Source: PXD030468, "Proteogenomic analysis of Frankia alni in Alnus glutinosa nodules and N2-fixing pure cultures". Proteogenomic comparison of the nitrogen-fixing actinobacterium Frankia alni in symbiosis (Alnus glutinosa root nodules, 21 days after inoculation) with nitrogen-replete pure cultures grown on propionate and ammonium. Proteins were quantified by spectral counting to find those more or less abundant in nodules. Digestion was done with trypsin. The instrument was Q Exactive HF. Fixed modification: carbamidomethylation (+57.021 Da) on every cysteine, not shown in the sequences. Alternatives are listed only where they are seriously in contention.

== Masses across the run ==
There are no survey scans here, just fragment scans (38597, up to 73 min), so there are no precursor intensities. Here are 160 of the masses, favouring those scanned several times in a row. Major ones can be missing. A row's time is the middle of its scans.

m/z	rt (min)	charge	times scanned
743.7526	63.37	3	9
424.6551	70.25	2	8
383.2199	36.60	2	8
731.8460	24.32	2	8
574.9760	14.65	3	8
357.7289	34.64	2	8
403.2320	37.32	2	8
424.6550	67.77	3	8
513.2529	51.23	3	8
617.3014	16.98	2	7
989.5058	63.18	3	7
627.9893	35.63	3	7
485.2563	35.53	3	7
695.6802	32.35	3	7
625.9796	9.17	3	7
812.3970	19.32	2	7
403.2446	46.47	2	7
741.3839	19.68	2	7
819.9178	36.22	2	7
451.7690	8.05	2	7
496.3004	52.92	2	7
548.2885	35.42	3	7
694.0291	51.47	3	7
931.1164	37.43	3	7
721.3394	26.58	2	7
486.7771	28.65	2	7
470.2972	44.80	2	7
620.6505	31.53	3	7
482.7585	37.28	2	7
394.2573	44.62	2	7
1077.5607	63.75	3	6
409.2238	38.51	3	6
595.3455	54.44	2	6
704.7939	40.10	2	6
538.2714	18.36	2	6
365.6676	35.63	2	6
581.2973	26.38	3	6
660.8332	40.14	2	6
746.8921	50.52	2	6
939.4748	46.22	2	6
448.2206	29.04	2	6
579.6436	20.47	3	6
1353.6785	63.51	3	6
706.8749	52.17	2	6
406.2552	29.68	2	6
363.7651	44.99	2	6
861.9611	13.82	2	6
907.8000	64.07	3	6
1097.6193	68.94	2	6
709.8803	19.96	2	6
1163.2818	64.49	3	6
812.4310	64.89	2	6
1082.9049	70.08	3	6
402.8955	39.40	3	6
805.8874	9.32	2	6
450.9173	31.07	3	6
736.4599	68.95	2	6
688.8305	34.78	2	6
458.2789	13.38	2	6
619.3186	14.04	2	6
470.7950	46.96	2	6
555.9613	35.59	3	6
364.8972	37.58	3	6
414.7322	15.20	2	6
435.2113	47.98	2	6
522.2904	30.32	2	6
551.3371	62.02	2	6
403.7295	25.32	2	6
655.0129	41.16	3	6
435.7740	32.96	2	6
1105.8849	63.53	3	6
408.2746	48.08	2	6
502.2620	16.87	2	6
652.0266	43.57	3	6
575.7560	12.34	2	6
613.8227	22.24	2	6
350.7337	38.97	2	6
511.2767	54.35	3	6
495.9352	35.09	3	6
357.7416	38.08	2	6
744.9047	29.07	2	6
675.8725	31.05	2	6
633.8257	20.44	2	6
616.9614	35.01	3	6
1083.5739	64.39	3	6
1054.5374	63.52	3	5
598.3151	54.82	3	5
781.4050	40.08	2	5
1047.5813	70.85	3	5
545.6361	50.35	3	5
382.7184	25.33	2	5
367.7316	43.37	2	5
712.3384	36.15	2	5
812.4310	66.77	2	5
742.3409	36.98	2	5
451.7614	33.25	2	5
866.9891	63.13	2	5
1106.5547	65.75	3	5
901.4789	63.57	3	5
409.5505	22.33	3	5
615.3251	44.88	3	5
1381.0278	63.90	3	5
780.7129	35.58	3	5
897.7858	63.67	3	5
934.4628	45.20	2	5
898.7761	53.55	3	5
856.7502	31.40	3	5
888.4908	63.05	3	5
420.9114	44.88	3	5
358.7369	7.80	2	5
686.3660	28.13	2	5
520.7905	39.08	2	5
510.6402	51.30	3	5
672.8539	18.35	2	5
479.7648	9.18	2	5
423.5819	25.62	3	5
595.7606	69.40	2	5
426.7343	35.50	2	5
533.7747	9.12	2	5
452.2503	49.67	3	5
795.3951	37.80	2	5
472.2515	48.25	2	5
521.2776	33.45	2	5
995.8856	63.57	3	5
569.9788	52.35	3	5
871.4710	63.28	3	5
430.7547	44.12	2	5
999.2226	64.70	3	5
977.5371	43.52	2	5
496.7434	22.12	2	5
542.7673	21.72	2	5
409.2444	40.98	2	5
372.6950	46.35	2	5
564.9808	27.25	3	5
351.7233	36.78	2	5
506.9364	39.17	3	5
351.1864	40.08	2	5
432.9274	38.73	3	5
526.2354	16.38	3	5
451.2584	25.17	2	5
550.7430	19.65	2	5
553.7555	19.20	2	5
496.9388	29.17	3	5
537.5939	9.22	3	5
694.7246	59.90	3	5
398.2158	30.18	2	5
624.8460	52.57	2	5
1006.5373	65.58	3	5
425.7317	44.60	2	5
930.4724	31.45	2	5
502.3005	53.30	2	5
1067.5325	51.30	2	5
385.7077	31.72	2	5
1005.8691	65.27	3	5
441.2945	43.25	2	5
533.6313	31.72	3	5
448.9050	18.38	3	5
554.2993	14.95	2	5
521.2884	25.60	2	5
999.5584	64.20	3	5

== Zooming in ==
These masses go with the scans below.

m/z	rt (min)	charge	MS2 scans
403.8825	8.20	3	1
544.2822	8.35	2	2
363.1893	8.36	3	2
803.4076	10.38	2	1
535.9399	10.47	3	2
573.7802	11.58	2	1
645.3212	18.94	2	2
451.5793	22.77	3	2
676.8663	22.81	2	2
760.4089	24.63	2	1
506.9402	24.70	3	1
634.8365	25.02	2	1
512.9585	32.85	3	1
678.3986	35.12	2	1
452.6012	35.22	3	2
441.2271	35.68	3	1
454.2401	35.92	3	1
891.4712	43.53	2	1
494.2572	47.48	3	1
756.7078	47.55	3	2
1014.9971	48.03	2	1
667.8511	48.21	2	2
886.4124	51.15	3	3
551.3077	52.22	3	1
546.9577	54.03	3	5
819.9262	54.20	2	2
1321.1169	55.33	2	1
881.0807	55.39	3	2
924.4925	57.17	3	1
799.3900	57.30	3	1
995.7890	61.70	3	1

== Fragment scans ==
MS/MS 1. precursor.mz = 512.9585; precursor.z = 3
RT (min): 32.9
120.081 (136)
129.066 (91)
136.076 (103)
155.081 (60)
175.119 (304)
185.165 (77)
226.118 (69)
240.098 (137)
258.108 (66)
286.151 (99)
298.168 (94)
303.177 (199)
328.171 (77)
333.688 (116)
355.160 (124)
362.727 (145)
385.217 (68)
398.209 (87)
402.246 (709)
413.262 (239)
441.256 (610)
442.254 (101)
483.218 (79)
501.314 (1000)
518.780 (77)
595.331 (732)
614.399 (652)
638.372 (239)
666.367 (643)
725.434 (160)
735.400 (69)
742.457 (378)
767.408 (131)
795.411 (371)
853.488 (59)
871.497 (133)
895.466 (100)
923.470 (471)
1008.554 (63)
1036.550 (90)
Call: no confident match

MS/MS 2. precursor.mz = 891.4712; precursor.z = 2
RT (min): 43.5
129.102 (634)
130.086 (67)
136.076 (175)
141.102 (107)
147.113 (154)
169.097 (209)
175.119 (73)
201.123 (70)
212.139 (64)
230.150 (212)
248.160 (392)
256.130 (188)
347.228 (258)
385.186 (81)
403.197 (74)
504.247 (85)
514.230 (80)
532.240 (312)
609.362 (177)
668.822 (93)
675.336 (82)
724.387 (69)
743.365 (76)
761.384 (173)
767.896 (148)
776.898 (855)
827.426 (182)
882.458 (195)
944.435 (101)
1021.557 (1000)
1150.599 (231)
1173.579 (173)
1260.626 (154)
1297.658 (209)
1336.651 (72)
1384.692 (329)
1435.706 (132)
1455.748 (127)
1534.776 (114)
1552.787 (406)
Call: KTPASFEPSIDYVVTK
Assignment confidence: 99%
Alternative assignments: n/a
Marked peaks: 129.102 = y1-H2O; 130.086 = y1-NH3; 136.076 = immonium Y; 141.102 = int. PA-CO; 147.113 = y1; 169.097 = int. PA; 201.123 = int. SI; 212.139 = b2-H2O; 230.150 = b2; 248.160 = y2; 256.130 = int. PAS; 347.228 = y3; 403.197 = int. PASF; 532.240 = int. PASFE; 609.362 = y5; 668.822 = b12++; 675.336 = int. PSIDYV; 724.387 = y6; 743.365 = b7-H2O; 761.384 = b7; 767.896 = b14++; 776.898 = y14++; 827.426 = y15++; 882.458 = precursor-H2O++; 1021.557 = y9; 1150.599 = y10; 1173.579 = b11; 1297.658 = y11; 1336.651 = b12; 1384.692 = y12; 1435.706 = b13; 1455.748 = y13; 1534.776 = b14; 1552.787 = y14

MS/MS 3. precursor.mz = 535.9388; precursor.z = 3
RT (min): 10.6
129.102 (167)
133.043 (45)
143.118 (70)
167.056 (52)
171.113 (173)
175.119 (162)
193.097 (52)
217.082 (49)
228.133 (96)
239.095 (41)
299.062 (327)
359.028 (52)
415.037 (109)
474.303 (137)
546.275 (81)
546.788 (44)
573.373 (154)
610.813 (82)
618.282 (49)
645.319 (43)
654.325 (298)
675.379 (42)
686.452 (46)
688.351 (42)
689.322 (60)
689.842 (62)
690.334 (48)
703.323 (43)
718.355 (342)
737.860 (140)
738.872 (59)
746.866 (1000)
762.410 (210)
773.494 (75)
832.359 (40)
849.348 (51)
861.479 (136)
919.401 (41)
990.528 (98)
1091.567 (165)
Call: IGGASETEVSEKKDR
Assignment confidence: 99%
Alternative assignments: n/a
Marked peaks: 143.118 = a2; 171.113 = b2; 175.119 = y1; 217.082 = int. SE; 228.133 = b3; 610.813 = y10++; 645.319 = y11-H2O++; 654.325 = y11++; 675.379 = y5; 689.842 = y12++; 718.355 = y13++; 737.860 = y14-H2O++; 746.866 = y14++; 762.410 = y6; 861.479 = y7; 990.528 = y8; 1091.567 = y9

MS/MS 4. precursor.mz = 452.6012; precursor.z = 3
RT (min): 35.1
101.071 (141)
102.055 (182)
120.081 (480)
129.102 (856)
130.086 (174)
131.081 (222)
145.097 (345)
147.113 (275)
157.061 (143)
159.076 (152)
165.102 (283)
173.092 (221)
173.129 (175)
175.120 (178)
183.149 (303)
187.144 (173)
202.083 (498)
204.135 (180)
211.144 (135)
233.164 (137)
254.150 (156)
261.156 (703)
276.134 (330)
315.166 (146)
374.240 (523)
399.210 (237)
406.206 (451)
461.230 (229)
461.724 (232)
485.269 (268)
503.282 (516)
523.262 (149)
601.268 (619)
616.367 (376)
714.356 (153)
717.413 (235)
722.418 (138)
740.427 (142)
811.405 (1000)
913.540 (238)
Call: SNLKPVTLELGGK
Assignment confidence: 99%
Alternative assignments: n/a
Marked peaks: 102.055 = immonium E; 129.102 = y1-H2O; 130.086 = y1-NH3; 131.081 = y3++; 147.113 = y1; 202.083 = b2; 204.135 = y2; 261.156 = y3; 315.166 = b3; 374.240 = y4; 485.269 = y5-H2O; 503.282 = y5; 616.367 = y6; 717.413 = y7; 722.418 = b7-H2O; 740.427 = b7; 913.540 = y9

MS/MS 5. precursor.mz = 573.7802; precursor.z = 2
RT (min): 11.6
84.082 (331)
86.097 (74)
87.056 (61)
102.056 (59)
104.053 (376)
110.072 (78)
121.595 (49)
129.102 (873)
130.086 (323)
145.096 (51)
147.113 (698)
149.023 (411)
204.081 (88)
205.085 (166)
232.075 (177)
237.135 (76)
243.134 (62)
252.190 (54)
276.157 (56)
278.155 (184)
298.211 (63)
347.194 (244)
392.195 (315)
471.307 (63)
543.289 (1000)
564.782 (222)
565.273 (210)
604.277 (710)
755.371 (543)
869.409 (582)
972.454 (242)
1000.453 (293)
Call: no reliable match

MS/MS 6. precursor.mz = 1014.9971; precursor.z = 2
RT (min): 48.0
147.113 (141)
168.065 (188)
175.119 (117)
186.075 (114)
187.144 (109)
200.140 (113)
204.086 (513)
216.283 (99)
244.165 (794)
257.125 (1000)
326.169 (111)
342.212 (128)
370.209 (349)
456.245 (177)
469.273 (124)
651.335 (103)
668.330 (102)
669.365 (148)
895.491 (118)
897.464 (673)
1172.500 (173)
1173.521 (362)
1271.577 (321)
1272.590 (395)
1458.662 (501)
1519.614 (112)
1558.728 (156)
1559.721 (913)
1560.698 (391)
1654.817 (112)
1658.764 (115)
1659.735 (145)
Call: no peptide assigned

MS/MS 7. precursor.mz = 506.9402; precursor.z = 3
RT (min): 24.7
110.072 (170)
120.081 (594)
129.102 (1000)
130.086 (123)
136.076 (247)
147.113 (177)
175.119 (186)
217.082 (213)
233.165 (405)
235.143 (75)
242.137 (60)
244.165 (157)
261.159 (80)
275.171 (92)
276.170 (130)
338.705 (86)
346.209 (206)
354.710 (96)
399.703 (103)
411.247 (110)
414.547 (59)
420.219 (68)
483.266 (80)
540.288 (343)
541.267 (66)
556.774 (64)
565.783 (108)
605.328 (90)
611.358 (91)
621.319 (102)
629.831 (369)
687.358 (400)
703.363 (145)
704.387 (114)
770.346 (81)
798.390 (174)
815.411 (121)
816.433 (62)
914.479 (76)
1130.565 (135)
Call: LFKSEVQFGHAGAK
Assignment confidence: 99%
Alternative assignments: n/a
Marked peaks: 110.072 = immonium H; 120.081 = immonium F; 129.102 = y1-H2O; 130.086 = y1-NH3; 147.113 = y1; 217.082 = int. SE; 233.165 = a2; 242.137 = y5++; 261.159 = b2; 275.171 = y3; 276.170 = int. FK; 346.209 = y4; 399.703 = y8-NH3++; 420.219 = y12+++; 483.266 = y5; 540.288 = y6; 556.774 = y11-H2O++; 565.783 = y11++; 605.328 = b5; 621.319 = y12-NH3++; 629.831 = y12++; 687.358 = y7; 703.363 = y13++; 704.387 = b6; 798.390 = y8-NH3; 815.411 = y8; 914.479 = y9; 1130.565 = y11

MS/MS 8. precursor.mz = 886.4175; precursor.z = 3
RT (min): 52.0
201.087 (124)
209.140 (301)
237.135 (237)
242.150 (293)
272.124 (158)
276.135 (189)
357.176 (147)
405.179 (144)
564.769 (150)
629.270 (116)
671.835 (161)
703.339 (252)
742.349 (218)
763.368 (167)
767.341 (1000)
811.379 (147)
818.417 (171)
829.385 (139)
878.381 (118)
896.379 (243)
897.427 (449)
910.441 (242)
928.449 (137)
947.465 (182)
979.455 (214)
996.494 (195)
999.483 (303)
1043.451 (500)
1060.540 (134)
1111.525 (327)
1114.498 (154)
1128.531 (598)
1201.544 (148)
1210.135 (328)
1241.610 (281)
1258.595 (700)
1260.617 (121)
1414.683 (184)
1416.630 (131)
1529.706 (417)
Call: AYHEQLSVAEITNSAFEPSSM(ox)MAK
Assignment confidence: 45%
Alternative assignments: AYHEQLSVAEITNSAFEPSSMM(ox)AK 45%
Marked peaks (best match): 201.087 = int. AE; 242.150 = int. QL; 272.124 = int. PSS; 564.769 = b10++; 629.270 = b5; 671.835 = b12++; 703.339 = y7-CH4SO; 742.349 = b6; 763.368 = b14-H2O++; 767.341 = y7; 811.379 = b7-H2O; 829.385 = b7; 878.381 = y8-H2O; 896.379 = y8; 910.441 = b8-H2O; 928.449 = b8; 979.455 = y9-CH4SO; 999.483 = b9; 1043.451 = y9; 1111.525 = b10-NH3; 1114.498 = y10; 1128.531 = b10; 1201.544 = y11; 1241.610 = b11; 1416.630 = y13; 1529.706 = y14

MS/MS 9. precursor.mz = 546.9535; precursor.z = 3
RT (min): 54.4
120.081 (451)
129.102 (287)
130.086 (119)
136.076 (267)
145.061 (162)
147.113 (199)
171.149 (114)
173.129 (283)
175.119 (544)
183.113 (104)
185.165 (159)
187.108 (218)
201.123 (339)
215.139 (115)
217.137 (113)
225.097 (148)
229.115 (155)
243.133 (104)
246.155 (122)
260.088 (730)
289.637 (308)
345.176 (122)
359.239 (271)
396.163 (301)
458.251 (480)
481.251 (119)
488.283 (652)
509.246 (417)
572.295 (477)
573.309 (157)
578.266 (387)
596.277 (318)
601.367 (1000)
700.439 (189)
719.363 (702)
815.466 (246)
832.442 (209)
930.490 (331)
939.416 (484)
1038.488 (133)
Call: HSGNISLDDVIEIAR
Assignment confidence: 99%
Alternative assignments: n/a
Marked peaks: 145.061 = int. SG; 173.129 = int. IS-CO; 175.119 = y1; 183.113 = int. IS-H2O; 201.123 = int. IS; 215.139 = int. IE-CO; 225.097 = b2; 243.133 = int. IE; 246.155 = y2; 289.637 = b6-H2O++; 359.239 = y3; 396.163 = b4; 481.251 = a5; 488.283 = y4; 509.246 = b5; 578.266 = b6-H2O; 596.277 = b6; 601.367 = y5; 700.439 = y6; 815.466 = y7; 930.490 = y8; 939.416 = b9; 1038.488 = b10

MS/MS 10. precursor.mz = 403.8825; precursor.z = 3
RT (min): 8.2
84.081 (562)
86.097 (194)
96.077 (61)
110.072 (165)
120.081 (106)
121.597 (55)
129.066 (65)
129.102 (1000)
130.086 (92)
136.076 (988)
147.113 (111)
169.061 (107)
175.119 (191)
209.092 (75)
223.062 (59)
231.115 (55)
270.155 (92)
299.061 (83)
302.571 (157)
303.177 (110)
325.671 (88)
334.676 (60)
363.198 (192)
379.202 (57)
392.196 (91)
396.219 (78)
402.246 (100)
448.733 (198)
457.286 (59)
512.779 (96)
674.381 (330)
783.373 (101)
Call: GQKIDEHVQR
Assignment confidence: 99%
Alternative assignments: n/a
Marked peaks: 84.081 = immonium K-NH3; 86.097 = immonium L/I; 110.072 = immonium H; 169.061 = b2-NH3; 175.119 = y1; 270.155 = y4++; 303.177 = y2; 325.671 = y5-H2O++; 334.676 = y5++; 402.246 = y3; 448.733 = y7++; 512.779 = y8++; 783.373 = y6

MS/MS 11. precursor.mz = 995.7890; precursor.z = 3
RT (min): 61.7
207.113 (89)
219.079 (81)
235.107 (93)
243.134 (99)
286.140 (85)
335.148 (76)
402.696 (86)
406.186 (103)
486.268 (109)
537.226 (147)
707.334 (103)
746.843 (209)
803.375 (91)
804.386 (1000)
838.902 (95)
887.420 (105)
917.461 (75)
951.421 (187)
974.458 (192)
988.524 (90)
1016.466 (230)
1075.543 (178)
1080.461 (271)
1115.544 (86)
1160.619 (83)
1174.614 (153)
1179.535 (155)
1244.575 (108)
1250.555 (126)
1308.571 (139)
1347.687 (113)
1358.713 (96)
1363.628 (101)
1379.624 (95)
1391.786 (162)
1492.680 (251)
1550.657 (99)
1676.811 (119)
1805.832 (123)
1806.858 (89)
Call: DMSQADFGRLELELAEVEM(ox)PGLMACR isolated at M+1
Assignment confidence: 50%
Alternative assignments: DMSQADFGRLEIELAEVEM(ox)PGLMACR isolated at M+1 50%
Marked peaks (best match): 219.079 = a2; 243.134 = int. LE; 335.148 = y2; 402.696 = y7++; 406.186 = y3; 537.226 = y4; 707.334 = y6; 746.843 = b13++; 803.375 = b14++; 804.386 = y7; 838.902 = b15++; 887.420 = y8-CH4SO; 951.421 = y8; 1016.466 = y9-CH4SO; 1080.461 = y9; 1179.535 = y10; 1244.575 = y11-CH4SO; 1250.555 = b11; 1308.571 = y11; 1363.628 = b12; 1379.624 = y12; 1492.680 = b13; 1676.811 = b15; 1805.832 = b16

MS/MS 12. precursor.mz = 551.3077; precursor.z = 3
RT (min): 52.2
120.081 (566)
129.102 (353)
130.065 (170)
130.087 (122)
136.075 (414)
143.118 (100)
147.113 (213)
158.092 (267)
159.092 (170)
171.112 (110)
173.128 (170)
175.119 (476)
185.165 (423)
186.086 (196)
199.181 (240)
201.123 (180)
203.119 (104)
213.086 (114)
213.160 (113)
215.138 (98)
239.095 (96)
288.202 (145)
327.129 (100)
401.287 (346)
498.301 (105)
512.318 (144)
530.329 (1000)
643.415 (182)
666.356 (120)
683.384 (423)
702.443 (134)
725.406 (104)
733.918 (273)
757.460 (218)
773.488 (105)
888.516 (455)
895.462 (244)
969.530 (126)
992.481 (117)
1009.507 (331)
Call: NALRIDPDNIEILR
Assignment confidence: 95%
Alternative assignments: n/a
Marked peaks: 158.092 = a2; 175.119 = y1; 186.086 = b2; 213.086 = int. DP; 288.202 = y2; 327.129 = int. PDN; 401.287 = y3; 498.301 = int. LRID; 512.318 = y4-H2O; 530.329 = y4; 643.415 = y5; 666.356 = b6-NH3; 683.384 = b6; 725.406 = y12-NH3++; 733.918 = y12++; 757.460 = y6; 895.462 = b8; 969.530 = y8; 992.481 = b9-NH3; 1009.507 = b9

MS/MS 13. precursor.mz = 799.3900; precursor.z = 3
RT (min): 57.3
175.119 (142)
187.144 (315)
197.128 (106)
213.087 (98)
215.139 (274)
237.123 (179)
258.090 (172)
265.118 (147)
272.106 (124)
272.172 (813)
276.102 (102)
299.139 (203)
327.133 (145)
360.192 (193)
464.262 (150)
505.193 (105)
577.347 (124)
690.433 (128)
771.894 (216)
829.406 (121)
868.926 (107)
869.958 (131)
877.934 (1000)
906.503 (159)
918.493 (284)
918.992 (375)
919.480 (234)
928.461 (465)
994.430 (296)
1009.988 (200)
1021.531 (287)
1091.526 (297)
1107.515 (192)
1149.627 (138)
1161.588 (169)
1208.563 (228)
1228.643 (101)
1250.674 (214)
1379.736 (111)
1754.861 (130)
Call: LTYYTPDYETKDTDILAAFR
Assignment confidence: 99%
Alternative assignments: n/a
Marked peaks: 175.119 = y1; 187.144 = a2; 197.128 = b2-H2O; 213.087 = int. PD; 215.139 = b2; 237.123 = int. TY-CO; 265.118 = int. TY; 299.139 = int. YY-CO; 327.133 = int. YY; 360.192 = b3-H2O; 464.262 = y4; 505.193 = int. PDYE; 577.347 = y5; 690.433 = y6; 771.894 = y13++; 829.406 = y14++; 868.926 = y15-H2O++; 877.934 = y15++; 906.503 = y8; 928.461 = y16++; 1009.988 = y17++; 1021.531 = y9; 1091.526 = y18++; 1149.627 = y10; 1250.674 = y11; 1754.861 = y15

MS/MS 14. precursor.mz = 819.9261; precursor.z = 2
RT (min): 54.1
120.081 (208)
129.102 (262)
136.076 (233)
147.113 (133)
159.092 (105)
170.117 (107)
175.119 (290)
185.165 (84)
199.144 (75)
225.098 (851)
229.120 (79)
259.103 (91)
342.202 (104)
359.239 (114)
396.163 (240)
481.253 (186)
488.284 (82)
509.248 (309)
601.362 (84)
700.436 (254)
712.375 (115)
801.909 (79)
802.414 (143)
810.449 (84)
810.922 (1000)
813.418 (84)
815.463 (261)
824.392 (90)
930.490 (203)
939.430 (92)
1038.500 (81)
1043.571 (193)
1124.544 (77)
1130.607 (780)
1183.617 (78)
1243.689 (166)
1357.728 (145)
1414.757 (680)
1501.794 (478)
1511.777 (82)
Same neutral mass as scan 9, in a different charge state and at about the same time. Recurring here: that scan's b10, y1, y3, y4, y5, y6, y7 and y8.
Call: HSGNISLDDVIEIAR
Assignment confidence: 99%
Alternative assignments: n/a
Marked peaks: 175.119 = y1; 225.098 = b2; 229.120 = int. LD; 259.103 = int. SGN; 342.202 = int. VIE; 359.239 = y3; 396.163 = b4; 481.253 = a5; 488.284 = y4; 509.248 = b5; 601.362 = y5; 700.436 = y6; 810.922 = precursor-H2O++; 815.463 = y7; 824.392 = b8; 930.490 = y8; 939.430 = b9; 1038.500 = b10; 1043.571 = y9; 1130.607 = y10; 1243.689 = y11; 1357.728 = y12; 1414.757 = y13; 1501.794 = y14

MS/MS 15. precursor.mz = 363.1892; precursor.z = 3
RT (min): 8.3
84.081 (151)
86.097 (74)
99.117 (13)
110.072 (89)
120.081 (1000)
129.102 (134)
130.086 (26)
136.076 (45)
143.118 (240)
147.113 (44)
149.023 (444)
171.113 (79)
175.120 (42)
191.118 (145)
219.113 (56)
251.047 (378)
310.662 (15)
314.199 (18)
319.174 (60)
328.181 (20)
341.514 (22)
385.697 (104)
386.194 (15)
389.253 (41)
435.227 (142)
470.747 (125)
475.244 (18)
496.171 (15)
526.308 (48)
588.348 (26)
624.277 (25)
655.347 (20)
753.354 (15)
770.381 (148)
Call: FAVDEHNKK
Assignment confidence: 99%
Alternative assignments: n/a
Marked peaks: 84.081 = immonium K-NH3; 110.072 = immonium H; 120.081 = immonium F; 129.102 = y1-H2O; 130.086 = y1-NH3; 143.118 = int. AV-CO; 147.113 = y1; 171.113 = int. AV; 191.118 = a2; 219.113 = b2; 319.174 = y5-H2O++; 328.181 = y5++; 385.697 = y6++; 389.253 = y3; 435.227 = y7++; 470.747 = y8++; 526.308 = y4; 655.347 = y5; 753.354 = y6-NH3; 770.381 = y6

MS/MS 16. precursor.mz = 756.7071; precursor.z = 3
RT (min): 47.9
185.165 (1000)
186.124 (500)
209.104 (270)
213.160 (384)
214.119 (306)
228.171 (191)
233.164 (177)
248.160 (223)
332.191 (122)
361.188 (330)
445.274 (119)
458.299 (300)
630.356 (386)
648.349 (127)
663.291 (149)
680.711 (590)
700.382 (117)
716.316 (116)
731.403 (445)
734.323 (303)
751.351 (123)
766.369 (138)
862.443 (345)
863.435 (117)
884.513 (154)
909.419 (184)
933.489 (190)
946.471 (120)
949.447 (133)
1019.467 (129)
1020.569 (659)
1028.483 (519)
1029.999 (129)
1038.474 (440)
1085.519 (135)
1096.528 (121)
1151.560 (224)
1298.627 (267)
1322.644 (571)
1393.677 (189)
Call: VLGTFGYHAPEYAMTGQLNAK
Assignment confidence: 99%
Alternative assignments: n/a
Marked peaks: 185.165 = a2; 209.104 = int. HA; 213.160 = b2; 332.191 = y3; 445.274 = y4; 630.356 = y6; 731.403 = y7; 862.443 = y8; 933.489 = y9; 946.471 = b9; 949.447 = y17++; 1019.467 = y19-H2O++; 1028.483 = y19++; 1322.644 = y12; 1393.677 = y13

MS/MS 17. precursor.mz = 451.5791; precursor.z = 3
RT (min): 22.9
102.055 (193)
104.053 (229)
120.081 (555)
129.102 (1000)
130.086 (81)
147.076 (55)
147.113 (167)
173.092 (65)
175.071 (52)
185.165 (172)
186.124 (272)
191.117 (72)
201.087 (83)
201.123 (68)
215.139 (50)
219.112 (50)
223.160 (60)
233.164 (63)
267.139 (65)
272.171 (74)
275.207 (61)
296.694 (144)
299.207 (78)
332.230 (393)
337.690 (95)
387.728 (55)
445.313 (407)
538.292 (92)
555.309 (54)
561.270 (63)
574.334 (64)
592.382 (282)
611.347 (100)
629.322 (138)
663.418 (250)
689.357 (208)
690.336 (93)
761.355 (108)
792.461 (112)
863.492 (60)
Call: MKETAEAFLGKK
Assignment confidence: 99%
Alternative assignments: n/a
Marked peaks: 102.055 = immonium E; 104.053 = immonium M; 120.081 = immonium F; 129.102 = y1-H2O; 130.086 = y1-NH3; 147.113 = y1; 173.092 = int. TA; 186.124 = int. GK; 191.117 = int. AF-CO; 201.087 = int. AE; 219.112 = int. AF; 223.160 = y4++; 275.207 = y2; 296.694 = y5++; 299.207 = int. LGK; 332.230 = y3; 387.728 = y7-H2O++; 445.313 = y4; 538.292 = y10-H2O++; 561.270 = b5; 592.382 = y5; 611.347 = y11++; 663.418 = y6; 761.355 = b7; 792.461 = y7; 863.492 = y8

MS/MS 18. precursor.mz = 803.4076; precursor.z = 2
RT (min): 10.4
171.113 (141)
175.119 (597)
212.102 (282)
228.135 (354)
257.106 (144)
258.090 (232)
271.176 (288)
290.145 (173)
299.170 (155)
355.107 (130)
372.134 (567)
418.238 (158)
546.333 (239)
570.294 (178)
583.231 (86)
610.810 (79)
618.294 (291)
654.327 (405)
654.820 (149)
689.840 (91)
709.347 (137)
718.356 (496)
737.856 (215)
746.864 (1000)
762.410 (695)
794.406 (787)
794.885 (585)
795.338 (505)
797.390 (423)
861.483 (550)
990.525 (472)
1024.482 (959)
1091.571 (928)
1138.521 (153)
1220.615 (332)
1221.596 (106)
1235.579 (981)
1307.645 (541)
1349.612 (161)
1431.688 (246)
Same neutral mass as scan 3, in a different charge state and at about the same time. The peaks in common include that scan's y7, y8, y9, y10++, y11++, y12++, y13++ and y14++.
Call: IGGASETEVSEKKDR
Assignment confidence: 99%
Alternative assignments: n/a
Marked peaks: 171.113 = b2; 175.119 = y1; 228.135 = b3; 271.176 = a4; 290.145 = y2; 299.170 = b4; 418.238 = y3; 546.333 = y4; 610.810 = y10++; 654.327 = y11++; 689.840 = y12++; 709.347 = y13-H2O++; 718.356 = y13++; 737.856 = y14-H2O++; 746.864 = y14++; 762.410 = y6; 794.406 = precursor-H2O++; 794.885 = precursor-NH3++; 861.483 = y7; 990.525 = y8; 1091.571 = y9; 1220.615 = y10; 1307.645 = y11; 1431.688 = b14

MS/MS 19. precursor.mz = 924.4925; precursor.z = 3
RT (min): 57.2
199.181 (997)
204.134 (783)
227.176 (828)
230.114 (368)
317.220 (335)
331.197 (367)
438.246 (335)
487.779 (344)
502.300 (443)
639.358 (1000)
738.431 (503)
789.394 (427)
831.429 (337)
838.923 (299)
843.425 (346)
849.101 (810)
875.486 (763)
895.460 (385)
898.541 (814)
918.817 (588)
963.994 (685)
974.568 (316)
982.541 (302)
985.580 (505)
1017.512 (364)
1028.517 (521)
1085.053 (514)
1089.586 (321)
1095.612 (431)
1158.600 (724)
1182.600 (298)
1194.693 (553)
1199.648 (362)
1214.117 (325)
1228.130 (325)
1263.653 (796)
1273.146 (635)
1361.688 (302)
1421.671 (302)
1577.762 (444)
Call: LLTQFLEHLVSEGSQDVHVHNALGK
Assignment confidence: 90%
Alternative assignments: n/a
Marked peaks: 199.181 = a2; 204.134 = y2; 227.176 = b2; 230.114 = int. TQ; 317.220 = y3; 438.246 = y8++; 487.779 = y9++; 502.300 = y5; 639.358 = y6; 738.431 = y7; 789.394 = y15++; 838.923 = y16++; 849.101 = y23+++; 875.486 = y8; 895.460 = y17++; 918.817 = precursor-NH3+++; 963.994 = y18++; 974.568 = y9; 982.541 = b8; 1017.512 = b18++; 1028.517 = y19++; 1085.053 = y20++; 1089.586 = y10; 1095.612 = b9; 1158.600 = y21++; 1194.693 = b10; 1199.648 = y11-H2O; 1214.117 = y22-NH3++; 1228.130 = b22++; 1273.146 = y23++; 1361.688 = y13; 1577.762 = y15

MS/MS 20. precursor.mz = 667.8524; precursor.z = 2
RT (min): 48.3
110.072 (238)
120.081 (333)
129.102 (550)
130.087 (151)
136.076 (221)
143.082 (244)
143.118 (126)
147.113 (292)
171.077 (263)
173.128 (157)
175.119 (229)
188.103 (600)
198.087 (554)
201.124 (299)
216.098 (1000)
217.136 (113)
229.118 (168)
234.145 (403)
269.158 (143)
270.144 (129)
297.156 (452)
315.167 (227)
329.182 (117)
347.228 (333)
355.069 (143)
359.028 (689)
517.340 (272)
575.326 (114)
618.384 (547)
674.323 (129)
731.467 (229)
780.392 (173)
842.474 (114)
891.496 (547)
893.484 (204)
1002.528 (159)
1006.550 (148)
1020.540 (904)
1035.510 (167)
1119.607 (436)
Call: NTVECITGIISK
Assignment confidence: 99%
Alternative assignments: n/a
Marked peaks: 129.102 = y1-H2O; 130.087 = y1-NH3; 147.113 = y1; 173.128 = int. TV-CO; 188.103 = a2; 198.087 = b2-H2O; 201.124 = int. TV; 216.098 = b2; 229.118 = int. VE; 234.145 = y2; 297.156 = b3-H2O; 315.167 = b3; 347.228 = y3; 517.340 = y5; 618.384 = y6; 731.467 = y7; 891.496 = y8; 1002.528 = y9-H2O; 1020.540 = y9; 1119.607 = y10

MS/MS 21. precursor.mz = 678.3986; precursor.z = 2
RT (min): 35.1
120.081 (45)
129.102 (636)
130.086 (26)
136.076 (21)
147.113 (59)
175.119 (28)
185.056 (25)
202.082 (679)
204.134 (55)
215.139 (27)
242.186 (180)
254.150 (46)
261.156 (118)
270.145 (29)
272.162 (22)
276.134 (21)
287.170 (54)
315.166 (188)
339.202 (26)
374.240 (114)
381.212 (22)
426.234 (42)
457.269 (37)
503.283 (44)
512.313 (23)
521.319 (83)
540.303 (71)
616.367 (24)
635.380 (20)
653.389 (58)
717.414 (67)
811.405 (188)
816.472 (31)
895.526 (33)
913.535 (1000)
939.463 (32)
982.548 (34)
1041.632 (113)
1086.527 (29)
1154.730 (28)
The same neutral mass as scan 4, at another charge and at about the same time. The peaks in common include scan 4's y1, y2, y3, y4, y5, y6, y7 and y9.
Call: SNLKPVTLELGGK
Assignment confidence: 99%
Alternative assignments: n/a
Marked peaks: 129.102 = y1-H2O; 130.086 = y1-NH3; 147.113 = y1; 185.056 = b2-NH3; 202.082 = b2; 204.134 = y2; 215.139 = int. TL; 242.186 = int. LK; 261.156 = y3; 287.170 = a3; 315.166 = b3; 374.240 = y4; 426.234 = b4-NH3; 457.269 = y9++; 503.283 = y5; 512.313 = y10-H2O++; 521.319 = y10++; 540.303 = int. PVTLE; 616.367 = y6; 653.389 = int. PVTLEL; 717.414 = y7; 895.526 = y9-H2O; 913.535 = y9; 982.548 = b9; 1041.632 = y10

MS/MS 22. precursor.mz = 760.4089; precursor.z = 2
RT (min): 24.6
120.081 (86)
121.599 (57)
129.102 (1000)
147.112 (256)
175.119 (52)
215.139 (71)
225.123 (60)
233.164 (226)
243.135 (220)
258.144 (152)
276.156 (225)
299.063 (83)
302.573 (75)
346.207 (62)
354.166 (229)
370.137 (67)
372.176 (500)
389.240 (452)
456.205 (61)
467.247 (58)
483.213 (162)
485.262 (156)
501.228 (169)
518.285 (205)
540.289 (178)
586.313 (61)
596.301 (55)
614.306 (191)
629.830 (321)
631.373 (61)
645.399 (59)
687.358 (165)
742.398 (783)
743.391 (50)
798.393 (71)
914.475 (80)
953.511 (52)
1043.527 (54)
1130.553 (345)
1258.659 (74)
Call: LFKSEVQFGHAGAK isolated at M+1
Assignment confidence: 99%
Alternative assignments: n/a
Marked peaks: 120.081 = immonium F; 129.102 = y1-H2O; 147.112 = y1; 233.164 = a2; 258.144 = y3-NH3; 346.207 = y4; 540.289 = y6; 614.306 = b11-NH3++; 629.830 = y12++; 687.358 = y7; 798.393 = y8-NH3; 914.475 = y9; 1043.527 = y10; 1130.553 = y11; 1258.659 = y12

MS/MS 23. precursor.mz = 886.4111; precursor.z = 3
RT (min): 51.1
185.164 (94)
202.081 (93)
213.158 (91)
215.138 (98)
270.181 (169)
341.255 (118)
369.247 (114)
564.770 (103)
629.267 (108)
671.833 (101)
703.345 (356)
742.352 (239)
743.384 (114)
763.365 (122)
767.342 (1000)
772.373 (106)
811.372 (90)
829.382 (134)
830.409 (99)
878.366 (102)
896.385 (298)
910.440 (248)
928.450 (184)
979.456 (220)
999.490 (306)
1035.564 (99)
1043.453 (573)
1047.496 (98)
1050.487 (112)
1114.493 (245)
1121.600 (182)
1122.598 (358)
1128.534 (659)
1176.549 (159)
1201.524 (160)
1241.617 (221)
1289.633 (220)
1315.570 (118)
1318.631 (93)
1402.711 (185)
Call: AYHEQLSVAEITNSAFEPSSM(ox)MAK
Assignment confidence: 50%
Alternative assignments: AYHEQLSVAEITNSAFEPSSMM(ox)AK 50%
Marked peaks (best match): 202.081 = int. NS; 215.138 = int. IT; 564.770 = b10++; 629.267 = b5; 671.833 = b12++; 703.345 = y7-CH4SO; 742.352 = b6; 763.365 = b14-H2O++; 767.342 = y7; 772.373 = b14++; 811.372 = b7-H2O; 829.382 = b7; 878.366 = y8-H2O; 896.385 = y8; 910.440 = b8-H2O; 928.450 = b8; 979.456 = y9-CH4SO; 999.490 = b9; 1043.453 = y9; 1050.487 = y10-CH4SO; 1114.493 = y10; 1128.534 = b10; 1201.524 = y11; 1241.617 = b11; 1315.570 = y12

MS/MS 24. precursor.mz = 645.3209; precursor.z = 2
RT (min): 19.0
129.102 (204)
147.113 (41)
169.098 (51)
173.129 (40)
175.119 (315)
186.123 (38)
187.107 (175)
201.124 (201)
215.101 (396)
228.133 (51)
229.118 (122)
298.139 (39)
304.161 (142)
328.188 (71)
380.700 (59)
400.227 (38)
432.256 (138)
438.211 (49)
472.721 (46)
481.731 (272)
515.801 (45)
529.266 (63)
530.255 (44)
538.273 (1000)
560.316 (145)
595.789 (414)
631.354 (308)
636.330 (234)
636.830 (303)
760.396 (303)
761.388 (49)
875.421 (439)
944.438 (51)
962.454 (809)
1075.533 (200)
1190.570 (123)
Call: VDISDEAQKER
Assignment confidence: 50%
Alternative assignments: VDLSDEAQKER 50%
Marked peaks (best match): 173.129 = int. IS-CO; 175.119 = y1; 187.107 = a2; 201.124 = int. IS; 215.101 = b2; 229.118 = int. DI; 304.161 = y2; 328.188 = b3; 380.700 = y6++; 432.256 = y3; 438.211 = y7++; 472.721 = y8-H2O++; 481.731 = y8++; 529.266 = y9-H2O++; 538.273 = y9++; 560.316 = y4; 595.789 = y10++; 631.354 = y5; 760.396 = y6; 875.421 = y7; 944.438 = y8-H2O; 962.454 = y8; 1075.533 = y9; 1190.570 = y10

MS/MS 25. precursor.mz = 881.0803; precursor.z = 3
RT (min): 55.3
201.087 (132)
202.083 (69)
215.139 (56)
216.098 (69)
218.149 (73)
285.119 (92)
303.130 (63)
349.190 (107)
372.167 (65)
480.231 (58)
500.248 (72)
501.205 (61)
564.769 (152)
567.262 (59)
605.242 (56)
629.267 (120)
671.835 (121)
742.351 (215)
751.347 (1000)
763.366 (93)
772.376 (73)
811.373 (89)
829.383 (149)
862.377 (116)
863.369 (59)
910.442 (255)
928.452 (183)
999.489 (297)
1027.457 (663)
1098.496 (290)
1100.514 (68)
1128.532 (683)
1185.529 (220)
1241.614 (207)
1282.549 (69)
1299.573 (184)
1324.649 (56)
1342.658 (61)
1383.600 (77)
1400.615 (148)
Call: AYHEQLSVAEITNSAFEPSSMMAK
Assignment confidence: 99%
Alternative assignments: n/a
Marked peaks: 201.087 = int. AE; 202.083 = int. NS; 215.139 = int. IT; 216.098 = int. TN; 218.149 = y2; 285.119 = int. TNS-H2O; 303.130 = int. TNS; 349.190 = y3; 372.167 = b3; 480.231 = y4; 500.248 = b9++; 501.205 = b4; 564.769 = b10++; 567.262 = y5; 605.242 = int. PSSMMA; 629.267 = b5; 671.835 = b12++; 742.351 = b6; 751.347 = y7; 763.366 = b14-H2O++; 772.376 = b14++; 811.373 = b7-H2O; 829.383 = b7; 862.377 = y8-H2O; 863.369 = y8-NH3; 910.442 = b8-H2O; 928.452 = b8; 999.489 = b9; 1027.457 = y9; 1098.496 = y10; 1128.532 = b10; 1185.529 = y11; 1241.614 = b11; 1282.549 = y12-NH3; 1299.573 = y12; 1324.649 = b12-H2O; 1342.658 = b12; 1383.600 = y13-NH3; 1400.615 = y13

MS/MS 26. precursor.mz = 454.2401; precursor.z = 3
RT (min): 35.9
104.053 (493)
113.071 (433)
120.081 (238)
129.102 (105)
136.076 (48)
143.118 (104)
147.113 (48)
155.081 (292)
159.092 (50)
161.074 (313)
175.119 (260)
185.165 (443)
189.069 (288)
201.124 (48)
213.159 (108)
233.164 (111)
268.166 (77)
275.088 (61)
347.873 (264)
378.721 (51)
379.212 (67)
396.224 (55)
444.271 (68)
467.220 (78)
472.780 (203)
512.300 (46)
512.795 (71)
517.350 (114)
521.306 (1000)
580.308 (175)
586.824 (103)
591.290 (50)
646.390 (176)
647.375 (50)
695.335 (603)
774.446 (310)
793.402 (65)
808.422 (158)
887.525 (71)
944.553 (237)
Call: unknown

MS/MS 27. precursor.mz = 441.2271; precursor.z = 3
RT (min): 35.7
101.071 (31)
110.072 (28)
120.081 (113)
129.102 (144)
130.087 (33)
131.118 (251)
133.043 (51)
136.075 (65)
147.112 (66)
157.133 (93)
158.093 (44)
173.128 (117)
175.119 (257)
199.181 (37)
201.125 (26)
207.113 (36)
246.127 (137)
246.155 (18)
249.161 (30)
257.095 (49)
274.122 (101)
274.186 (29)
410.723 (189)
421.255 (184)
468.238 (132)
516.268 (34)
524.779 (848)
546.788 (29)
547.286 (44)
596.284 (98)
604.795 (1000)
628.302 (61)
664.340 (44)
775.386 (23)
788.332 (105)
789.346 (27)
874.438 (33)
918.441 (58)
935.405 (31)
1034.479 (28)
Call: LCLDRQDFVR
Assignment confidence: 99%
Alternative assignments: n/a
Marked peaks: 101.071 = immonium Q; 120.081 = immonium F; 133.043 = immonium C(cam); 158.093 = y1-NH3; 175.119 = y1; 246.127 = a2; 274.122 = b2; 274.186 = y2; 410.723 = y6++; 421.255 = y3; 468.238 = y7++; 516.268 = y8-NH3++; 524.779 = y8++; 596.284 = y9-NH3++; 604.795 = y9++; 664.340 = y5; 918.441 = y7-NH3

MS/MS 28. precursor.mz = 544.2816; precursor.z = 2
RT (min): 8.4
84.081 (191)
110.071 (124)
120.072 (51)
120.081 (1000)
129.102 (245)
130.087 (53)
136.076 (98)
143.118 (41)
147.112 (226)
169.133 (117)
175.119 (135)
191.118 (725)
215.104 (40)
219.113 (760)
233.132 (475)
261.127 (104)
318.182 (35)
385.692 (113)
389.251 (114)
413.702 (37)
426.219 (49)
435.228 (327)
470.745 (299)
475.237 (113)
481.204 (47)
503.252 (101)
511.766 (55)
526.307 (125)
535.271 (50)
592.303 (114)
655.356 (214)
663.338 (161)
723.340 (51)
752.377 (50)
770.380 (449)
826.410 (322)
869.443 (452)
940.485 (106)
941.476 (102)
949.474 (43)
The same neutral mass as scan 15, in a different charge state and at about the same time. Shared peaks include that scan's y1, y3, y4, y5, y6, y6++, y7++ and y8++.
Call: FAVDEHNKK
Assignment confidence: 99%
Alternative assignments: n/a
Marked peaks: 84.081 = immonium K-NH3; 110.071 = immonium H; 120.081 = immonium F; 129.102 = y1-H2O; 130.087 = y1-NH3; 147.112 = y1; 191.118 = a2; 215.104 = int. VD; 219.113 = b2; 318.182 = b3; 385.692 = y6++; 389.251 = y3; 426.219 = y7-H2O++; 435.228 = y7++; 470.745 = y8++; 481.204 = int. VDEH; 526.307 = y4; 535.271 = precursor-H2O++; 655.356 = y5; 752.377 = y6-H2O; 770.380 = y6; 869.443 = y7; 940.485 = y8

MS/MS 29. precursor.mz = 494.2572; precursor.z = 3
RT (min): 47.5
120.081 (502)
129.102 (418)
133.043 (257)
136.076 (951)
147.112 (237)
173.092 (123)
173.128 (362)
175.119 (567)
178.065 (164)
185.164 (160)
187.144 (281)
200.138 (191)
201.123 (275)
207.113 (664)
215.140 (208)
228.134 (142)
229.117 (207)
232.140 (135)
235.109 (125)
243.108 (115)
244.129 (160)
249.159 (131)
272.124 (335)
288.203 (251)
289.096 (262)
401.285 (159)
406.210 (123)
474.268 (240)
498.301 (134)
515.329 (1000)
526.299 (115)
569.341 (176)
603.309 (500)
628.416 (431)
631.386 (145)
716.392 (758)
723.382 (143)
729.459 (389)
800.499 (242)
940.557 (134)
Call: AYCQSAATLNLLR
Assignment confidence: 99%
Alternative assignments: n/a
Marked peaks: 133.043 = immonium C(cam); 136.076 = immonium Y; 173.092 = int. AT; 175.119 = y1; 187.144 = int. TL-CO; 200.138 = int. LN-CO; 207.113 = a2; 215.140 = int. TL; 228.134 = int. LN; 235.109 = b2; 244.129 = int. AAT; 288.203 = y2; 289.096 = int. CQ; 401.285 = y3; 498.301 = y4-NH3; 515.329 = y4; 628.416 = y5; 729.459 = y6; 800.499 = y7; 940.557 = y9-H2O

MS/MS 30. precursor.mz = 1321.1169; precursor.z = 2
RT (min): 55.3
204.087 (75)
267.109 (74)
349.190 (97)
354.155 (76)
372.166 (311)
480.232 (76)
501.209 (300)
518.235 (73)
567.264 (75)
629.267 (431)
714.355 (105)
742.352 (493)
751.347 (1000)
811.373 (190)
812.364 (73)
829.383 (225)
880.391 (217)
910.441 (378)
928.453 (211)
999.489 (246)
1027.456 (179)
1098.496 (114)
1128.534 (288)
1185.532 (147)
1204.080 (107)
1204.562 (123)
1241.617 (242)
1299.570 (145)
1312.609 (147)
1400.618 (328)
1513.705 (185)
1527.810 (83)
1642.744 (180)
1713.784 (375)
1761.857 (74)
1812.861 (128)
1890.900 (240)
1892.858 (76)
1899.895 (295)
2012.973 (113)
Same neutral mass as scan 25, in a different charge state and at about the same time. The peaks in common include that scan's y4, y5, y7, y9, y10, y11, y12 and y13.
Call: AYHEQLSVAEITNSAFEPSSMMAK
Assignment confidence: 99%
Alternative assignments: n/a
Marked peaks: 267.109 = int. HE; 349.190 = y3; 354.155 = b3-H2O; 372.166 = b3; 480.232 = y4; 501.209 = b4; 567.264 = y5; 629.267 = b5; 714.355 = a6; 742.352 = b6; 751.347 = y7; 811.373 = b7-H2O; 812.364 = b7-NH3; 829.383 = b7; 880.391 = y8; 910.441 = b8-H2O; 928.453 = b8; 999.489 = b9; 1027.456 = y9; 1098.496 = y10; 1128.534 = b10; 1185.532 = y11; 1241.617 = b11; 1299.570 = y12; 1312.609 = precursor-NH3++; 1400.618 = y13; 1513.705 = y14; 1642.744 = y15; 1713.784 = y16; 1761.857 = b16; 1812.861 = y17; 1890.900 = b17; 1899.895 = y18; 2012.973 = y19

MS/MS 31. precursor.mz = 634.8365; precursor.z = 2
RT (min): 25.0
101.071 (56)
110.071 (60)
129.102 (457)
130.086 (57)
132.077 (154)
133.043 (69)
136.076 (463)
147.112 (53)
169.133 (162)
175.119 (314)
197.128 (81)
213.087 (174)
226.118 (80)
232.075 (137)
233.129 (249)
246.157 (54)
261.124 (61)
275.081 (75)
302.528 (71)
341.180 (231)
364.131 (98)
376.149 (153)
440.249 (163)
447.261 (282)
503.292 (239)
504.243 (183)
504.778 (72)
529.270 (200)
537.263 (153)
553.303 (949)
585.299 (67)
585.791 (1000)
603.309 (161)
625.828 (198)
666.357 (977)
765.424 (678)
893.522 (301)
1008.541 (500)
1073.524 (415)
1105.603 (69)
Call: YPN(deam)KVYSQLR
Assignment confidence: 99%
Alternative assignments: n/a
Marked peaks: 101.071 = immonium Q; 136.076 = immonium Y; 175.119 = y1; 213.087 = int. PN(deam); 233.129 = a2; 261.124 = b2; 341.180 = int. PN(deam)K; 376.149 = b3; 440.249 = int. PN(deam)KV; 447.261 = y7++; 503.292 = y4; 504.243 = b4; 504.778 = y8++; 553.303 = y9++; 585.299 = b5-H2O; 603.309 = b5; 625.828 = precursor-H2O++; 666.357 = y5; 765.424 = y6; 893.522 = y7; 1008.541 = y8; 1105.603 = y9

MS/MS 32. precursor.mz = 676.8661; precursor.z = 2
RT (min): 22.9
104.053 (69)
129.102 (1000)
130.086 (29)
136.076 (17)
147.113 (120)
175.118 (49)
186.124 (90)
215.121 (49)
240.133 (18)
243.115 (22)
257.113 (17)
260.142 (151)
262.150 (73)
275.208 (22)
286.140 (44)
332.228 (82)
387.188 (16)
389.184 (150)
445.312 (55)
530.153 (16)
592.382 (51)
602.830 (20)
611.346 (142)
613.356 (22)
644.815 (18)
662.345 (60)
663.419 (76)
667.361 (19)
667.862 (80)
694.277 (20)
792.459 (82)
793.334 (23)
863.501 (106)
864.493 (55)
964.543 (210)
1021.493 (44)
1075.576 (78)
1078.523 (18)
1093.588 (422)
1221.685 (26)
The same neutral mass as scan 17, in a different charge state and at about the same time. Shared peaks include that scan's y2, y3, y4, y5, y6, y7, y8 and y11++.
Call: MKETAEAFLGKK
Assignment confidence: 99%
Alternative assignments: n/a
Marked peaks: 104.053 = immonium M; 129.102 = y1-H2O; 130.086 = y1-NH3; 147.113 = y1; 186.124 = int. GK; 243.115 = b2-NH3; 260.142 = b2; 275.208 = y2; 332.228 = y3; 389.184 = b3; 445.312 = y4; 592.382 = y5; 602.830 = y11-NH3++; 611.346 = y11++; 663.419 = y6; 667.862 = precursor-H2O++; 792.459 = y7; 863.501 = y8; 964.543 = y9; 1021.493 = b9; 1075.576 = y10-H2O; 1078.523 = b10; 1093.588 = y10; 1221.685 = y11

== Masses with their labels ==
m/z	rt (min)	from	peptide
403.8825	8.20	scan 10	GQKIDEHVQR
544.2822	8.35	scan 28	FAVDEHNKK
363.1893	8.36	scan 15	FAVDEHNKK
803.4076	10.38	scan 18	IGGASETEVSEKKDR
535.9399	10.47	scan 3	IGGASETEVSEKKDR
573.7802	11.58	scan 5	unknown
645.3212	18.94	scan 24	VDISDEAQKER (I or L uncertain)
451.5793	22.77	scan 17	MKETAEAFLGKK
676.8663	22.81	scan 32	MKETAEAFLGKK
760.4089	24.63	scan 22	LFKSEVQFGHAGAK isolated at M+1
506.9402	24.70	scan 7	LFKSEVQFGHAGAK
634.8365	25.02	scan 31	YPN(deam)KVYSQLR
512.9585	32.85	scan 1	unknown
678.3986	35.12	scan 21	SNLKPVTLELGGK
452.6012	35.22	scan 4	SNLKPVTLELGGK
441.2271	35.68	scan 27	LCLDRQDFVR
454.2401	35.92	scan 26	unknown
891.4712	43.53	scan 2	KTPASFEPSIDYVVTK
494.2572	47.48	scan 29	AYCQSAATLNLLR
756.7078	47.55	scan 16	VLGTFGYHAPEYAMTGQLNAK
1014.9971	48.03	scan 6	unknown
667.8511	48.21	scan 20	NTVECITGIISK
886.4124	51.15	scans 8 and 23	AYHEQLSVAEITNSAFEPSSM(ox)MAK (site uncertain)
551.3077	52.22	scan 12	NALRIDPDNIEILR
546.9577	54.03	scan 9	HSGNISLDDVIEIAR
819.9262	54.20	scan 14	HSGNISLDDVIEIAR
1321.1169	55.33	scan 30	AYHEQLSVAEITNSAFEPSSMMAK
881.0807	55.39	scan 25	AYHEQLSVAEITNSAFEPSSMMAK
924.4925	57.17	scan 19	LLTQFLEHLVSEGSQDVHVHNALGK
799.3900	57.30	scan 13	LTYYTPDYETKDTDILAAFR
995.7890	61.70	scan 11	DMSQADFGRLELELAEVEM(ox)PGLMACR isolated at M+1 (I or L uncertain)